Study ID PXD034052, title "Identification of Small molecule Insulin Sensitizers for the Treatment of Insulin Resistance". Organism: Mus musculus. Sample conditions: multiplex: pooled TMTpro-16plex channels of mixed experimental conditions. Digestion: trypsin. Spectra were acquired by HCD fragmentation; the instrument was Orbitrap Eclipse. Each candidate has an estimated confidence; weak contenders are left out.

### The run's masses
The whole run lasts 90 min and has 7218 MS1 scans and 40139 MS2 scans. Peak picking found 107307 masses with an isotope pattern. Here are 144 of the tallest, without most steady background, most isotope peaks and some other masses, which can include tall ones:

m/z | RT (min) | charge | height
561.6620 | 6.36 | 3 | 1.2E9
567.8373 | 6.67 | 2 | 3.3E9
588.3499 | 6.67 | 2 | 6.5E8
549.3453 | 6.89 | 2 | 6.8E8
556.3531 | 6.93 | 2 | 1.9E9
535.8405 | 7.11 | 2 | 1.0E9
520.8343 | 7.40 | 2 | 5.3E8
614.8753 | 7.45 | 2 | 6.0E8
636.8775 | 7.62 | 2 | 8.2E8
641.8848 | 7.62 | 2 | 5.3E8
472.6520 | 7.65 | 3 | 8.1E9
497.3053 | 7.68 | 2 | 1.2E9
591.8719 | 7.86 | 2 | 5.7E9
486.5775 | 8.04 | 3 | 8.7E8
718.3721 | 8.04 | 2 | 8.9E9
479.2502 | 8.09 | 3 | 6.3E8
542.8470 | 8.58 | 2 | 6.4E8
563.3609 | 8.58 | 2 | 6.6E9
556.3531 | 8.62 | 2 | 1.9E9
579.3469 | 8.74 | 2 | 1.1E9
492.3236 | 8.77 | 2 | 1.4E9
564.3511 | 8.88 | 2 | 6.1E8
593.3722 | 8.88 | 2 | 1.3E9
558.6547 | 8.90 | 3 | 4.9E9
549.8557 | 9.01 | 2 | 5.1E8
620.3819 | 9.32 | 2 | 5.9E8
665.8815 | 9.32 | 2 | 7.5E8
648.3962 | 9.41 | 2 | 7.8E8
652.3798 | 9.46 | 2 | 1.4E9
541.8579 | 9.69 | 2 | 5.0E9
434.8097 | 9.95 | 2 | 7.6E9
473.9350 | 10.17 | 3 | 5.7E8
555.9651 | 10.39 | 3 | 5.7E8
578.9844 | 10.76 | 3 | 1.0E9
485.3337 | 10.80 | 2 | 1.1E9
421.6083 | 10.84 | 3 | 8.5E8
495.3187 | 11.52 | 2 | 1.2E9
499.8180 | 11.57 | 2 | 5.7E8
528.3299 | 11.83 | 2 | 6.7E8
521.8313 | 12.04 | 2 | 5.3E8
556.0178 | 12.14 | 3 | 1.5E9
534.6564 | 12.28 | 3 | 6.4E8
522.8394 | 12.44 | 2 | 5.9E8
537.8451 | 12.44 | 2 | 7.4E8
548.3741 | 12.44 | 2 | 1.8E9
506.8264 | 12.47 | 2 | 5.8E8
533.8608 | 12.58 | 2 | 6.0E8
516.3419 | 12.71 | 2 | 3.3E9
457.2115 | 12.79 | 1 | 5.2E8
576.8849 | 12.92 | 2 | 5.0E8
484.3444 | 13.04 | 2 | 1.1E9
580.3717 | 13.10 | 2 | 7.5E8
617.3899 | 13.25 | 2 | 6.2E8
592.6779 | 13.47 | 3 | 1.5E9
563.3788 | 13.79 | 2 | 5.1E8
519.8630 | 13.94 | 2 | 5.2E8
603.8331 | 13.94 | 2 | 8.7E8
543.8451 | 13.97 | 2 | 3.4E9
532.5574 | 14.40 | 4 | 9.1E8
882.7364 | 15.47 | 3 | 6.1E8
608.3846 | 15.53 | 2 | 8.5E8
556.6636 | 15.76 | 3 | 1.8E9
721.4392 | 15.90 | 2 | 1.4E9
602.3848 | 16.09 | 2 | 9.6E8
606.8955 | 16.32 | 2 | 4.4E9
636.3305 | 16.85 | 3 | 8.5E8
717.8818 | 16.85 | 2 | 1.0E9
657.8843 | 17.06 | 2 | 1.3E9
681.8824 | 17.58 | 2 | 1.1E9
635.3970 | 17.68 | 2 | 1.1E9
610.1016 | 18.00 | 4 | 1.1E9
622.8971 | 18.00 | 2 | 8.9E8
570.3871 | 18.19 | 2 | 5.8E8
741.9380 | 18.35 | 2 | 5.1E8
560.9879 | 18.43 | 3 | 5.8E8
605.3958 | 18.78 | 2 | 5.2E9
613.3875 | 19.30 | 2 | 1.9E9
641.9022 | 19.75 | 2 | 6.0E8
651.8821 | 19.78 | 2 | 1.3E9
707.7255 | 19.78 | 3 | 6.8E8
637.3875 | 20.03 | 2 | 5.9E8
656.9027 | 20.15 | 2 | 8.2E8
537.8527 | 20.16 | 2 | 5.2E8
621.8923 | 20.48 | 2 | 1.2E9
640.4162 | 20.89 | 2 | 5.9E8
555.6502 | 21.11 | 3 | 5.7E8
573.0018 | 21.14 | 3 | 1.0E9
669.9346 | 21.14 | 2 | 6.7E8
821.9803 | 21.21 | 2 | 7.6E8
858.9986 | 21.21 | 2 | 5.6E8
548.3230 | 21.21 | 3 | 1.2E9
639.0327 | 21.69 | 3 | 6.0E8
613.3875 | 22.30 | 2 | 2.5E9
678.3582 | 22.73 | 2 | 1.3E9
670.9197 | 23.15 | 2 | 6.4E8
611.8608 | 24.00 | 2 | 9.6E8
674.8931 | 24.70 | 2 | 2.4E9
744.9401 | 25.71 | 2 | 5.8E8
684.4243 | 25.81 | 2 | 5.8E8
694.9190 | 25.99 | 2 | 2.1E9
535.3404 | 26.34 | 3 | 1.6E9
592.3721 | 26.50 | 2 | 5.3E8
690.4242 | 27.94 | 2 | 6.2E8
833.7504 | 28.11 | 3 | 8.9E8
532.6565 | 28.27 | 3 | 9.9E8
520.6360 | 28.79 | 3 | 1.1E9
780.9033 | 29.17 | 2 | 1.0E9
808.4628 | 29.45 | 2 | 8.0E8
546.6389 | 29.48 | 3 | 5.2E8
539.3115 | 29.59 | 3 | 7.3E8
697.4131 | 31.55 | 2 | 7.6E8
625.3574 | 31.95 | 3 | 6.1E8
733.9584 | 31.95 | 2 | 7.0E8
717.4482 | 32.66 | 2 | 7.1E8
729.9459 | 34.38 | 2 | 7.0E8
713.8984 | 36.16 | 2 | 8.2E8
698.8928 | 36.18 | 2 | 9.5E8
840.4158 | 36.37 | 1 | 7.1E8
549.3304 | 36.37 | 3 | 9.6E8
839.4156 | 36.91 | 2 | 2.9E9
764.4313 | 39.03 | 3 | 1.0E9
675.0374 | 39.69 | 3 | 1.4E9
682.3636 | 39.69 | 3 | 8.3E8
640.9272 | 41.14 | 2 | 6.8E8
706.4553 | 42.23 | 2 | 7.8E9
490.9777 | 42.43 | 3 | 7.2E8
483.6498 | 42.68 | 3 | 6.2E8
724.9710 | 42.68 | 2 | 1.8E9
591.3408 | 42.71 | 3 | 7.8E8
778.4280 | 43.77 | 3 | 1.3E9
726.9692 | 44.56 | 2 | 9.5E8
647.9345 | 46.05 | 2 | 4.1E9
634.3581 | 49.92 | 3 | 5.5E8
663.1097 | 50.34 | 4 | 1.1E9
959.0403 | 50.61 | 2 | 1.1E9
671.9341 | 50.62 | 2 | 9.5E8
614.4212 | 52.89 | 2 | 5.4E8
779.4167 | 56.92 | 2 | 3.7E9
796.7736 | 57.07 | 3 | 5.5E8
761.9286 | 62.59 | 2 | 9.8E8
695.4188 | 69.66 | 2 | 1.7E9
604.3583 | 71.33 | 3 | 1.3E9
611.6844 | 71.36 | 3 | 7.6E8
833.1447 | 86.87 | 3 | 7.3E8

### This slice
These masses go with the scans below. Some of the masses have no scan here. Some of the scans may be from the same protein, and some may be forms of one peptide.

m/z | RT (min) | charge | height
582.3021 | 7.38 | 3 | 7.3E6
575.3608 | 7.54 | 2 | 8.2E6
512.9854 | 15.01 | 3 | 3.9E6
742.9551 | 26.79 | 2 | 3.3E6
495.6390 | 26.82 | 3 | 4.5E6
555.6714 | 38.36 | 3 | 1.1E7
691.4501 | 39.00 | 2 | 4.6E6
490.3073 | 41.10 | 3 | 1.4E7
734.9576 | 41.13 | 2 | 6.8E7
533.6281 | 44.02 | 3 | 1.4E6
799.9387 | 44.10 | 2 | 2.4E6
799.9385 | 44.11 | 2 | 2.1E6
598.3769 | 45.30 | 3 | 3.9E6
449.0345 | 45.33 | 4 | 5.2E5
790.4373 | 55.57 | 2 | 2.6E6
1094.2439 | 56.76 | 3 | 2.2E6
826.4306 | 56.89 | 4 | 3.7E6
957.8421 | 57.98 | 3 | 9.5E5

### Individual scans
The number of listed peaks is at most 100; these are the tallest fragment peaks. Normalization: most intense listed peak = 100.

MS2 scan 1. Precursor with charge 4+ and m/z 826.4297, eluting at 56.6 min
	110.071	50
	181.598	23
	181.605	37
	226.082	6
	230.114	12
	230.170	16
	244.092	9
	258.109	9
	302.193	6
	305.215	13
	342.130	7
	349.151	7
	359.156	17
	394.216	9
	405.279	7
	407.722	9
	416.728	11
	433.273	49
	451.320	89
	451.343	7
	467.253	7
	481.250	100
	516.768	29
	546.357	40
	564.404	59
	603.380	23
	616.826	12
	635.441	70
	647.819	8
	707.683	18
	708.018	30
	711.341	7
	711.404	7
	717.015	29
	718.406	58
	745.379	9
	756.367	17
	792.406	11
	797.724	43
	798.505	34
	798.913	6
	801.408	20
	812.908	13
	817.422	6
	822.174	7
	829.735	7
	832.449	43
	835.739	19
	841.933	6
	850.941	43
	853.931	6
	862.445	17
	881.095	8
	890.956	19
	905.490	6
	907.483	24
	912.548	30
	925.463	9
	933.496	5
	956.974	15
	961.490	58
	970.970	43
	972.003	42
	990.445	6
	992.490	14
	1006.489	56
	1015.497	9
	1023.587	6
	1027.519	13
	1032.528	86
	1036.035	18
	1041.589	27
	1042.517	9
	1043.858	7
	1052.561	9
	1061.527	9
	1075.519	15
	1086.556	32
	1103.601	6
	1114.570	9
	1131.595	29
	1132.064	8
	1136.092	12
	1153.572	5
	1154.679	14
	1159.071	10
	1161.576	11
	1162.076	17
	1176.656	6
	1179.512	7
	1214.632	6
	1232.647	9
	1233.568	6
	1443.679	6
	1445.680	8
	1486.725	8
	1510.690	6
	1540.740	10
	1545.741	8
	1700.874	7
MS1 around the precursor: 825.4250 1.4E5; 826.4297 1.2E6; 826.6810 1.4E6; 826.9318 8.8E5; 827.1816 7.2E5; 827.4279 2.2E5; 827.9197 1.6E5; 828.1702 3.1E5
Rank 1: no peptide assigned

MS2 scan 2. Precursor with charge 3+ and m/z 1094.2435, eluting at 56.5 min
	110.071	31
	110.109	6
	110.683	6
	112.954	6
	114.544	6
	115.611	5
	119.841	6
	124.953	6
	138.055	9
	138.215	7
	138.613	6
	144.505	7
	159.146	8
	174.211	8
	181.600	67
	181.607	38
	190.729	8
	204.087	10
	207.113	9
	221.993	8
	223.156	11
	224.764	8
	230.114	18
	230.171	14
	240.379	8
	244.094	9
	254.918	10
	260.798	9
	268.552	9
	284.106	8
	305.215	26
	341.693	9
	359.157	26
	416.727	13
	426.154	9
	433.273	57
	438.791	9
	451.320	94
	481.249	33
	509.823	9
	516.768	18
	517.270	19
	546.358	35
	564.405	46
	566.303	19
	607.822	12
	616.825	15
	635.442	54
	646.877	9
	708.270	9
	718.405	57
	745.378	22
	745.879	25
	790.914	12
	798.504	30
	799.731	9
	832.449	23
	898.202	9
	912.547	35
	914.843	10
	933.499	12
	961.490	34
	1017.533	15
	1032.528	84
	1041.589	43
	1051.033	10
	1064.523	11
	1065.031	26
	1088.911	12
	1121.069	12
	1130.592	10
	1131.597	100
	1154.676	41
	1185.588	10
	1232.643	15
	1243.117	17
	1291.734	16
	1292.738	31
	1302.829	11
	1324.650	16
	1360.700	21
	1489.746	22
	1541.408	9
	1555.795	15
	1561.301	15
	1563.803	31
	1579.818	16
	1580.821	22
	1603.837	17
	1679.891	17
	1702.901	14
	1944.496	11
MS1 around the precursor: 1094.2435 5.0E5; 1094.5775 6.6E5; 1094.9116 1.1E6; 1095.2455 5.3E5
Rank 1: (tmtpro)-QLGDNEAVTQEIVGC(cam)AHLENYALK(tmtpro) (99%)
Source protein: Vacuolar protein sorting-associated protein VTA1 homolog (Vta1, Q9CR26)
Identified fragments: 1131.597 b8, 451.320 y1, 1032.528 b7, 433.273 b1, 718.405 b4, 635.442 y3, 564.405 y2, 1041.589 y6, 1154.676 y7, 546.358 b2, 912.547 y5, 961.490 b6, 110.071 imm. H, 798.504 y4, 305.215 whole tag, 359.157 internal-TQE, 832.449 b5, 1580.821 y11 13C, 1489.746 b11, 1360.700 b10, 230.114 internal-TQ, 1291.734 y8, 1579.818 y11, 1232.643 b9, 933.499 a6, 244.094 internal-NE, 426.154 internal-GC(cam)AH

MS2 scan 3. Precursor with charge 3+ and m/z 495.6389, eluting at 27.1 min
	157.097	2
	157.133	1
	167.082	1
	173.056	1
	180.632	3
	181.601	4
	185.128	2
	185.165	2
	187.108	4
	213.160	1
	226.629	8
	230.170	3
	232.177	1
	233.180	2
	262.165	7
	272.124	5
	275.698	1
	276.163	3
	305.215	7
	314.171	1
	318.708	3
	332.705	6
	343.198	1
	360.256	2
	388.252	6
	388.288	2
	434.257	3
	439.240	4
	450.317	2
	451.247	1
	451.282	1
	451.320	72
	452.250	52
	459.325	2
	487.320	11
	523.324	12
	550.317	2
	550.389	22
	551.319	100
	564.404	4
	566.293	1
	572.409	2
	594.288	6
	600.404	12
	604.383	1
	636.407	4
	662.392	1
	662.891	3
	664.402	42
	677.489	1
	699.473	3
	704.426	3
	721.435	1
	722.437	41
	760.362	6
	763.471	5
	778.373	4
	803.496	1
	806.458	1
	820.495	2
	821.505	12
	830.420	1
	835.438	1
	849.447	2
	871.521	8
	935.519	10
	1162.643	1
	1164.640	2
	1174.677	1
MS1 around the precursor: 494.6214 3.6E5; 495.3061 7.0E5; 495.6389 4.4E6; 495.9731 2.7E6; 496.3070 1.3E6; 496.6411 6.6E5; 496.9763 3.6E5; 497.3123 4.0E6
Rank 1: (tmtpro)-M(ox)VLVGDVK(tmtpro) (99%)
Source protein: Ribose-phosphate pyrophosphokinase 1 (Prps1, Q9D7G0) (or a close relative)
Identified fragments: 551.319 b2, 451.320 y1, 452.250 b1, 664.402 b3, 722.437 y4, 550.389 y2, 821.505 y5, 523.324 a2, 600.404 b3-CH4SO, 487.320 b2-CH4SO, 935.519 b6, 871.521 b6-CH4SO, 305.215 whole tag, 272.124 internal-VGD, 763.471 b4, 636.407 a3, 704.426 y4-H2O, 699.473 b4-CH4SO, 820.495 b5, 185.165 internal-VL-CO, 157.097 internal-VG, 275.698 y2(2+), 803.496 y5-H2O, 173.056 internal-GD, 213.160 internal-VL

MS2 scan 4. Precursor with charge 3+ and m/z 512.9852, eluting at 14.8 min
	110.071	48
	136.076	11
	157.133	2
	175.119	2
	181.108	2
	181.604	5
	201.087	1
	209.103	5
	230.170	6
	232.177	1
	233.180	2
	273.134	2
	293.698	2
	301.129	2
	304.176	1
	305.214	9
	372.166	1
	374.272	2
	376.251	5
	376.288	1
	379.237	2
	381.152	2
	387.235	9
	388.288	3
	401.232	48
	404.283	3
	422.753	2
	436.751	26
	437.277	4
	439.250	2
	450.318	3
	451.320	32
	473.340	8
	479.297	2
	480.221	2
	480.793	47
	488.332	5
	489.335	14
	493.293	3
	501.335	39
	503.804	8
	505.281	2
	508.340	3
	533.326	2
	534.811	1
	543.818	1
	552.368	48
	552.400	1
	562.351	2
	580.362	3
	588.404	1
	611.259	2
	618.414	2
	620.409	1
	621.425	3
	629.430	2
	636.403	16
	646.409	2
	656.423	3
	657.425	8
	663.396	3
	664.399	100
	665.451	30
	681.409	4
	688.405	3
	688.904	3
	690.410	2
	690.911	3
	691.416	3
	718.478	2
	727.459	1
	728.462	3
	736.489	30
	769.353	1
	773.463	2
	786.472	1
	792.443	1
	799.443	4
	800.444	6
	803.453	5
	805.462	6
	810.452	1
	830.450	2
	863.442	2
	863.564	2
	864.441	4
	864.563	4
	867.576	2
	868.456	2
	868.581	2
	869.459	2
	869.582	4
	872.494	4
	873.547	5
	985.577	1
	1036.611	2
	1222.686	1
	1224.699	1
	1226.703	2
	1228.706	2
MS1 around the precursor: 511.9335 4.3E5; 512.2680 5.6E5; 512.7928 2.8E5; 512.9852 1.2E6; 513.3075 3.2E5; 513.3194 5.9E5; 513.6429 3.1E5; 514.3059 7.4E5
Rank 1: (tmtpro)-PVYHAITK(tmtpro) (99%)
Source protein: U5 small nuclear ribonucleoprotein 200 kDa helicase (Snrnp200, Q6P4T2)
Identified fragments: 664.399 b3, 552.368 y2, 401.232 b4(2+), 110.071 imm. H, 501.335 b2, 451.320 y1, 665.451 y3, 736.489 y4, 436.751 b5(2+), 636.403 a3, 136.076 imm. Y, 305.214 whole tag, 473.340 a2, 209.103 internal-HA, 873.547 y5, 437.277 y5(2+), 872.494 b5, 493.293 b6(2+), 301.129 internal-YH, 181.108 internal-HA-CO, 718.478 y4-H2O, 273.134 internal-YH-CO, 1036.611 y6, 374.272 a1, 372.166 internal-YHA, 985.577 b6, 543.818 b7(2+), 534.811 b7-H2O(2+)

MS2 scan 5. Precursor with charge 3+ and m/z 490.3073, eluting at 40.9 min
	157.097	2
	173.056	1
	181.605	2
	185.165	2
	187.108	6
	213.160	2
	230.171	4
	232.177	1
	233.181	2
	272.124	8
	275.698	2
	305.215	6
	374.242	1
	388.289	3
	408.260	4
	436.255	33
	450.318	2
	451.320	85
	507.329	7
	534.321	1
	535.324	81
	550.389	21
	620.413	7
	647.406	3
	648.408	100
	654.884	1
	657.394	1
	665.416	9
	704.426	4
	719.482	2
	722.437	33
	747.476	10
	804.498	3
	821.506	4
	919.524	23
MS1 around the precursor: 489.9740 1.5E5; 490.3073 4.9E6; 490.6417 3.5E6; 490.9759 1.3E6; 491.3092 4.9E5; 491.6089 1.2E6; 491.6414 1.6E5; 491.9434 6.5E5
Against scan 3, the neutral mass is about 15.99 Da lighter. The peaks in common include that scan's y1, y2, y2(2+), y4 and y5. Shifted by that mass: that scan's b1 to 436.255, b2 to 535.324, b3 to 648.408, b4 to 747.476, b5 to 804.498.
Rank 1: (tmtpro)-MVLVGDVK(tmtpro) (99%)
Source protein: Ribose-phosphate pyrophosphokinase 1 (Prps1, Q9D7G0) (or a close relative)
Identified fragments: 648.408 b3, 451.320 y1, 535.324 b2, 722.437 y4, 436.255 b1, 919.524 b6, 550.389 y2, 747.476 b4, 665.416 y3, 272.124 internal-VGD, 507.329 a2, 620.413 a3, 305.215 whole tag, 821.506 y5, 408.260 a1, 704.426 y4-H2O, 804.498 b5, 647.406 y3-H2O, 275.698 y2(2+), 185.165 internal-VL-CO, 157.097 internal-VG, 719.482 a4, 213.160 internal-VL, 173.056 internal-GD

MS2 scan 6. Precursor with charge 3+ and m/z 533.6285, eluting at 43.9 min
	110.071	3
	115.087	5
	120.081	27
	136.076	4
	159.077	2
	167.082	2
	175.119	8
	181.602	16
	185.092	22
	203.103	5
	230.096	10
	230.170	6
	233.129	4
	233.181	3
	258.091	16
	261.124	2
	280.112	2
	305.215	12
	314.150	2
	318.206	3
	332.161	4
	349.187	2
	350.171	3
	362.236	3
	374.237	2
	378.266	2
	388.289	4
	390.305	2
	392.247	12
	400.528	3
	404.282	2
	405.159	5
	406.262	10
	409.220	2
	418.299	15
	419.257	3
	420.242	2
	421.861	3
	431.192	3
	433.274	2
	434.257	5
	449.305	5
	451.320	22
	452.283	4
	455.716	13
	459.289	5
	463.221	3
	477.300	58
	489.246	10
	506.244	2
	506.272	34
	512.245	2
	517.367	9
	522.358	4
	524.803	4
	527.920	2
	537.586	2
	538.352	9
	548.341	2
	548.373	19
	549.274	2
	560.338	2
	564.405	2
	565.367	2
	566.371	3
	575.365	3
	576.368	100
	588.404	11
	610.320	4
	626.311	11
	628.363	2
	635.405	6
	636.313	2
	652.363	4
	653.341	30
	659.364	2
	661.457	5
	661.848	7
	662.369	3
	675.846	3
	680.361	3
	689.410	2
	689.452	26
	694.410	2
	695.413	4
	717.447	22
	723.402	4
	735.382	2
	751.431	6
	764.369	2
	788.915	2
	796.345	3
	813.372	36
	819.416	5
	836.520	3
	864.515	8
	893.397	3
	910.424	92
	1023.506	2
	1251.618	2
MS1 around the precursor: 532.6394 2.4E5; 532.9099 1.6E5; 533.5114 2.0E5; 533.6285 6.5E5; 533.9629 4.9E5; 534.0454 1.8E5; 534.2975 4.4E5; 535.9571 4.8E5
Rank 1: (tmtpro)-TAVIPC(cam)FPYAR (99%)
Source protein: Ribose-phosphate pyrophosphokinase 1 (Prps1, Q9D7G0) (or a close relative)
Identified fragments: 576.368 b3, 910.424 y7, 477.300 b2, 813.372 y6, 506.272 y4, 653.341 y5, 120.081 imm. F, 689.452 b4, 548.373 a3, 258.091 internal-PC(cam), 455.716 y7(2+), 305.215 whole tag, 230.096 internal-PC(cam)-CO, 489.246 y4-NH3, 406.262 b1, 175.119 y1, 405.159 internal-PC(cam)F, 459.289 b2-H2O, 661.457 a4, 449.305 a2, 136.076 imm. Y, 233.129 internal-PY-CO, 332.161 internal-PYA, 893.397 y7-NH3, 796.345 y6-NH3, 409.220 y3, 636.313 y5-NH3, 261.124 internal-PY, 378.266 a1, 1023.506 y8

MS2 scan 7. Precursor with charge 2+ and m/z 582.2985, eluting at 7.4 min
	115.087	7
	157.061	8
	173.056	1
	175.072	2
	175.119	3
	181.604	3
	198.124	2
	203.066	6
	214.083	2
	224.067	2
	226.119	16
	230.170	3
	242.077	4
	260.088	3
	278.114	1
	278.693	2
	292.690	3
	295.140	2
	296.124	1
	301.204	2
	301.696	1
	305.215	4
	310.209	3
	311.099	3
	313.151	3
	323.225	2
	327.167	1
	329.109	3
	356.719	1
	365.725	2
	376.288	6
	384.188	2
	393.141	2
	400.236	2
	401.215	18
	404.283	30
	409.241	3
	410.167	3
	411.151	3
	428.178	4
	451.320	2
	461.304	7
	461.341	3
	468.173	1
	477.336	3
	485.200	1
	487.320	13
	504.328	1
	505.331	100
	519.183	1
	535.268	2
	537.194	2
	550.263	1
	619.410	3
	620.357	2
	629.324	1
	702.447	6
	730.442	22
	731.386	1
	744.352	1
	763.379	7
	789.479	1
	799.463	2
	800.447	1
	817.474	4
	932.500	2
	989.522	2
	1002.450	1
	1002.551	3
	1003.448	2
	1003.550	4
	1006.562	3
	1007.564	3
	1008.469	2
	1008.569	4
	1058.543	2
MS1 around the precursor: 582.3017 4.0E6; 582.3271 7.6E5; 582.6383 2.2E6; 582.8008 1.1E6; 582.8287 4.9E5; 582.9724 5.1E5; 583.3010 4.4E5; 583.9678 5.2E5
Rank 1: (tmtpro)-DDLDPER (45%)
Source protein: Voltage-dependent calcium channel subunit alpha-2/delta-1 (Cacna2d1, O08532) (or a close relative), if the peptide is right
Identified fragments: 401.215 y3, 763.379 b4, 305.215 whole tag, 175.119 y1, 535.268 b2, 384.188 y3-NH3, 620.357 a3, 629.324 y5, 744.352 y6

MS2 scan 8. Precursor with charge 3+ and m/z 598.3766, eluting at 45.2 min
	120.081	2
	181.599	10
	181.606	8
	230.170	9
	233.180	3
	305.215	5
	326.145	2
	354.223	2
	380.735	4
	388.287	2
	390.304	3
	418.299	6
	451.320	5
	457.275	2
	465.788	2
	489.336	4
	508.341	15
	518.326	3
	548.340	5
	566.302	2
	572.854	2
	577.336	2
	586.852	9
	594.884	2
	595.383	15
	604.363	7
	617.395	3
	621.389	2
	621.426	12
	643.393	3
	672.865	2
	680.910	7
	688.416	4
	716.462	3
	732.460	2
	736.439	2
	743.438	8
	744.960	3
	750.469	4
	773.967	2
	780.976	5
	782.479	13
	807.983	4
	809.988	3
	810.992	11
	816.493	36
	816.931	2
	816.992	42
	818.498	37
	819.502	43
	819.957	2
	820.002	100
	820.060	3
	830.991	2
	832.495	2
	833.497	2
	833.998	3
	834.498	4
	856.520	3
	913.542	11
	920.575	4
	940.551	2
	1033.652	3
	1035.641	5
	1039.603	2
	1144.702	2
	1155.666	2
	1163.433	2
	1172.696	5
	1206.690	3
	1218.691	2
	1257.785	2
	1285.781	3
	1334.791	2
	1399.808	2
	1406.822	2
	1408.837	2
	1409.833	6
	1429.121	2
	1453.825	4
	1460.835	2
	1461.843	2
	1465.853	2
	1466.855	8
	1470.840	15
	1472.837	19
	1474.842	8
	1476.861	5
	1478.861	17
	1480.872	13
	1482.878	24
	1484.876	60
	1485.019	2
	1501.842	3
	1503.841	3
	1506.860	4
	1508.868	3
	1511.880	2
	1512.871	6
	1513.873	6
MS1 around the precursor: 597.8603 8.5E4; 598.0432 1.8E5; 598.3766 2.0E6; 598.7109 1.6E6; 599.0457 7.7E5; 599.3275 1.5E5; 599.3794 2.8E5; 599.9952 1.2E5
Rank 1: (tmtpro)-IADRLGLELGK(tmtpro) (99%)
Source protein: Ribose-phosphate pyrophosphokinase 1 (Prps1, Q9D7G0)
Identified fragments: 595.383 y8(2+), 508.341 y2, 621.426 y3, 913.542 b6-NH3, 586.852 b8(2+), 743.438 b4-NH3, 604.363 b3, 418.299 b1, 451.320 y1, 305.215 whole tag, 1172.696 b8, 489.336 b2, 750.469 y4, 920.575 y6, 688.416 y10(2+), 380.735 b4(2+), 1033.652 y7, 856.520 b5-NH3, 390.304 a1, 643.393 b9(2+), 1285.781 b9, 1155.666 b8-NH3, 1257.785 a9, 465.788 b6(2+), 732.460 y4-H2O, 457.275 b6-NH3(2+), 1144.702 a8

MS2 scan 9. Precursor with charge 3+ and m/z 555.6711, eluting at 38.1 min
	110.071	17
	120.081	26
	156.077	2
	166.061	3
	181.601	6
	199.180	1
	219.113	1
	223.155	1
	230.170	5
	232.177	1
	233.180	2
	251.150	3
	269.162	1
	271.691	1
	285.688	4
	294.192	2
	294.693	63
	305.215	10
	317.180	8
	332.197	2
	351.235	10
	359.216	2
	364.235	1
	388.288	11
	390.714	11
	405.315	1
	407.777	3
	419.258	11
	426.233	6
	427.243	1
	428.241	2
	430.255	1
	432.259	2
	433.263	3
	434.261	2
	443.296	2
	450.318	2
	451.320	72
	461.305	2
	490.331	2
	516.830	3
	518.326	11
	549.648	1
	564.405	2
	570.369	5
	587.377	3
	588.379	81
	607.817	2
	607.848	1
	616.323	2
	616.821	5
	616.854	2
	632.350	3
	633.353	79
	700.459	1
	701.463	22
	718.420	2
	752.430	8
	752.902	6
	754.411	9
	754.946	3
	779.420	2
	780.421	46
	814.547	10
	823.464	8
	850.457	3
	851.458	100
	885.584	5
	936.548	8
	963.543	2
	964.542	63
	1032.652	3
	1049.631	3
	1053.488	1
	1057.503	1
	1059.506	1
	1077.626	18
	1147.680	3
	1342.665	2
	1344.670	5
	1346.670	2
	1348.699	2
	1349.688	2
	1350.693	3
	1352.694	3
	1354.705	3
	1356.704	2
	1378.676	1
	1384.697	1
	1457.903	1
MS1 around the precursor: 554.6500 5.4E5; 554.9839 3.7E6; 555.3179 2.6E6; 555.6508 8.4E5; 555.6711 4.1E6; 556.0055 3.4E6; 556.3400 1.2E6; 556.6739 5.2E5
Rank 1: (tmtpro)-NVDFALIHK(tmtpro) (99%)
Source protein: Ribose-phosphate pyrophosphokinase 1 (Prps1, Q9D7G0)
Identified fragments: 851.458 b5, 588.379 y2, 633.353 b3, 451.320 y1, 964.542 b6, 294.693 y2(2+), 780.421 b4, 120.081 imm. F, 701.463 y3, 1077.626 b7, 110.071 imm. H, 419.258 b1, 518.326 b2, 351.235 y3(2+), 305.215 whole tag, 814.547 y4, 823.464 a5, 936.548 a6, 752.430 a4, 885.584 y5, 570.369 y2-H2O, 516.830 y6(2+), 251.150 internal-IH, 1147.680 y7, 407.777 y4(2+), 1032.652 y6, 1049.631 a7, 490.331 a2, 616.323 b3-NH3, 443.296 y5(2+), 332.197 internal-FAL, 364.235 internal-LIH, 223.155 internal-IH-CO, 219.113 internal-FA, 607.848 b8(2+)

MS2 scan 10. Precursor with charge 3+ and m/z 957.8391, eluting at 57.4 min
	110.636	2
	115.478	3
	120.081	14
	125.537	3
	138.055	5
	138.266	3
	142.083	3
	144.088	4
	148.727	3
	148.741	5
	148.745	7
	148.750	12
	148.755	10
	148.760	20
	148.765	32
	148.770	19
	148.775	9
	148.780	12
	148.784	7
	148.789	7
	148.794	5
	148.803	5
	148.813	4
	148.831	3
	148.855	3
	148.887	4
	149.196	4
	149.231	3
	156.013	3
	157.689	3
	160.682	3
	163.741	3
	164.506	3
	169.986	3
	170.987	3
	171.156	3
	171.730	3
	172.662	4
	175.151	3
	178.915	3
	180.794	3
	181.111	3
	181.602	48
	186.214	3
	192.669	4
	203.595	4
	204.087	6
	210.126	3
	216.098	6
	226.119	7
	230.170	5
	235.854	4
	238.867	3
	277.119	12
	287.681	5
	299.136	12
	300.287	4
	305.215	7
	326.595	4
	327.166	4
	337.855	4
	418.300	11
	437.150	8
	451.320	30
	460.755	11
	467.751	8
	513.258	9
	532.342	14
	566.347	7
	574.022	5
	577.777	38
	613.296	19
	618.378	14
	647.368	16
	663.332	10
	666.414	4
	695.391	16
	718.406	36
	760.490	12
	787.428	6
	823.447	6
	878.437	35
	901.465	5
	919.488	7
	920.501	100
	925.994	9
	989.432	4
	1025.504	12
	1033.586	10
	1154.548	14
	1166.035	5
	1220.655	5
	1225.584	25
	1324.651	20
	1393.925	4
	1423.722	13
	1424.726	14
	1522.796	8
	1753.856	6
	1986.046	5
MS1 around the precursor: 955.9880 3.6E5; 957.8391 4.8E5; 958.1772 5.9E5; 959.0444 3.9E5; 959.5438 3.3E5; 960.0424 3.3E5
Rank 1: (tmtpro)-INN(deam)AC(cam)FEAVVVTNTIPQEDK(tmtpro) (95%)
Source protein: Ribose-phosphate pyrophosphokinase 1 (Prps1, Q9D7G0)
Identified fragments: 920.501 y5, 718.406 b4, 878.437 b5, 451.320 y1, 1225.584 b8, 1324.651 b9, 695.391 y3, 647.368 b3, 1424.726 b10 13C, 532.342 b2, 120.081 imm. F, 1154.548 b7, 1423.722 b10, 277.119 internal-FE, 1025.504 b6, 418.300 b1, 460.755 y5(2+), 1033.586 y6, 437.150 internal-C(cam)FE, 1522.796 b11, 305.215 whole tag, 566.347 y2, 226.119 internal-PQ, 823.447 y4, 216.098 internal-TN

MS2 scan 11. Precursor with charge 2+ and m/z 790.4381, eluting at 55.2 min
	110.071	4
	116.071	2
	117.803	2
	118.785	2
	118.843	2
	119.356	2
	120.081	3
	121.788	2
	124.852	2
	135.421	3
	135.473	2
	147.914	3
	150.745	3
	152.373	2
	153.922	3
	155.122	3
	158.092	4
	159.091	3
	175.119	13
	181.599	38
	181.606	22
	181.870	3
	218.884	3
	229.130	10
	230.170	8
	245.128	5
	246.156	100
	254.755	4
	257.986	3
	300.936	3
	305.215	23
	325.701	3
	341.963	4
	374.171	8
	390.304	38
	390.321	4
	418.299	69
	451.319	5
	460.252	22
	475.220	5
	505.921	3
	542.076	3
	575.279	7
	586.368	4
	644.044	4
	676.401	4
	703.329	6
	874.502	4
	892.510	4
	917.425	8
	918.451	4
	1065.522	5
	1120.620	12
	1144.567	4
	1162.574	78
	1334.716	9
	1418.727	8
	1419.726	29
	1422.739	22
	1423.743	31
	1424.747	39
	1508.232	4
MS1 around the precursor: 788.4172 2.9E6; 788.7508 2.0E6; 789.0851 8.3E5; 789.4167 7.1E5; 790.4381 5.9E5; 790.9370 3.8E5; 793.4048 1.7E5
Rank 1: (tmtpro)-LPFETLDVDAR (99%)
Source protein: Large ribosomal subunit protein mL39 (Mrpl39, Q9JKF7)
Identified fragments: 246.156 y2, 1162.574 y10, 418.299 b1, 390.304 a1, 305.215 whole tag, 460.252 y4, 175.119 y1, 1120.620 b7, 229.130 y2-NH3, 1334.716 b9, 374.171 internal-PFE, 575.279 y5, 703.329 internal-PFETLD, 245.128 internal-PF, 1065.522 y9, 475.220 internal-PFET, 1144.567 y10-H2O, 892.510 b5, 874.502 b5-H2O, 918.451 y8, 158.092 y1-NH3, 120.081 imm. F

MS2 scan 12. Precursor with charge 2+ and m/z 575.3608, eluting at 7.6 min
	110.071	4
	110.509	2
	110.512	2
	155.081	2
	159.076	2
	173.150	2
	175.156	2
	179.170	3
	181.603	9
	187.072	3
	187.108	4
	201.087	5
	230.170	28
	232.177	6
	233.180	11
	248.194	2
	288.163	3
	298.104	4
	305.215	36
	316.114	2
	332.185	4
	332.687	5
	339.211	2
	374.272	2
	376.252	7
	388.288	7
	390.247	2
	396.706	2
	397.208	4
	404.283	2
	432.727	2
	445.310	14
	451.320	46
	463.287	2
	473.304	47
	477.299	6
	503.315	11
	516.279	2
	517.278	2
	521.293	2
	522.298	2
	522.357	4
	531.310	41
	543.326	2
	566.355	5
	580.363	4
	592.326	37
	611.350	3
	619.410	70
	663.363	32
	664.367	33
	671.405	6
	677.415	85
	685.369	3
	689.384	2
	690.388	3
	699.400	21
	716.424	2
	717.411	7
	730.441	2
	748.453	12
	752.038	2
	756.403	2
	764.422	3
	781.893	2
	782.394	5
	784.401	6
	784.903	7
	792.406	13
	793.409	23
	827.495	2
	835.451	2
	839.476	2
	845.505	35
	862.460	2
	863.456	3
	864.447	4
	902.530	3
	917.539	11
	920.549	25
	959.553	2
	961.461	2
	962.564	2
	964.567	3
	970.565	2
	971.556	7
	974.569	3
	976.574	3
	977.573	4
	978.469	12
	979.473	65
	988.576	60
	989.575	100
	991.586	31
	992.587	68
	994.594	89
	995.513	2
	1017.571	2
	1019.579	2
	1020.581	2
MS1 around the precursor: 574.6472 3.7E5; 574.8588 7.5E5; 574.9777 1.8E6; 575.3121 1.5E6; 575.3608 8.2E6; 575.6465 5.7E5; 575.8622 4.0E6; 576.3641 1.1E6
Rank 1: none found

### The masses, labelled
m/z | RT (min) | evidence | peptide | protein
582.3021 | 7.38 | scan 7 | (tmtpro)-DDLDPER (only a guess) | Cacna2d1 (or a close relative), if the peptide is right
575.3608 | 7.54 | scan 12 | unknown | -
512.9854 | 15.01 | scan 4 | (tmtpro)-PVYHAITK(tmtpro) | Snrnp200
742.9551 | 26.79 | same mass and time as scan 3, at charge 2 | (tmtpro)-M(ox)VLVGDVK(tmtpro) | Prps1 (or a close relative)
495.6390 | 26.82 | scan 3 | (tmtpro)-M(ox)VLVGDVK(tmtpro) | Prps1 (or a close relative)
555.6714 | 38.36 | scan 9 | (tmtpro)-NVDFALIHK(tmtpro) | Prps1
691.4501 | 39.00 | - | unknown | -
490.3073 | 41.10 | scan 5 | (tmtpro)-MVLVGDVK(tmtpro) | Prps1 (or a close relative)
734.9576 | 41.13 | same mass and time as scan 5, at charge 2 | (tmtpro)-MVLVGDVK(tmtpro) | Prps1 (or a close relative)
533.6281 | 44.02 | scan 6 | (tmtpro)-TAVIPC(cam)FPYAR | Prps1 (or a close relative)
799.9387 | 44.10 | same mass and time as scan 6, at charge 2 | (tmtpro)-TAVIPC(cam)FPYAR | Prps1 (or a close relative)
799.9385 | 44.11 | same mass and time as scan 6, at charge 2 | (tmtpro)-TAVIPC(cam)FPYAR | Prps1 (or a close relative)
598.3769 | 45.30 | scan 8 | (tmtpro)-IADRLGLELGK(tmtpro) | Prps1
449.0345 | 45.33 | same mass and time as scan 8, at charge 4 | (tmtpro)-IADRLGLELGK(tmtpro) | Prps1
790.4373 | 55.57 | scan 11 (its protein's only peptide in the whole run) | (tmtpro)-LPFETLDVDAR | Mrpl39 (rests on one peptide)
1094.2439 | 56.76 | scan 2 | (tmtpro)-QLGDNEAVTQEIVGC(cam)AHLENYALK(tmtpro) | Vta1
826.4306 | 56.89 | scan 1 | unknown | -
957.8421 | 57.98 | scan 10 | (tmtpro)-INN(deam)AC(cam)FEAVVVTNTIPQEDK(tmtpro) | Prps1

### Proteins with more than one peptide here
- Scans 3, 5, 6, 8, 9 and 10: 5 peptides of Ribose-phosphate pyrophosphokinase 1 (Prps1, Q9D7G0). These scans cover residues 19-29, 86-96, 186-194, 205-212 and 261-280 of its 318 residues. 2 of the peptides could also come from a close relative.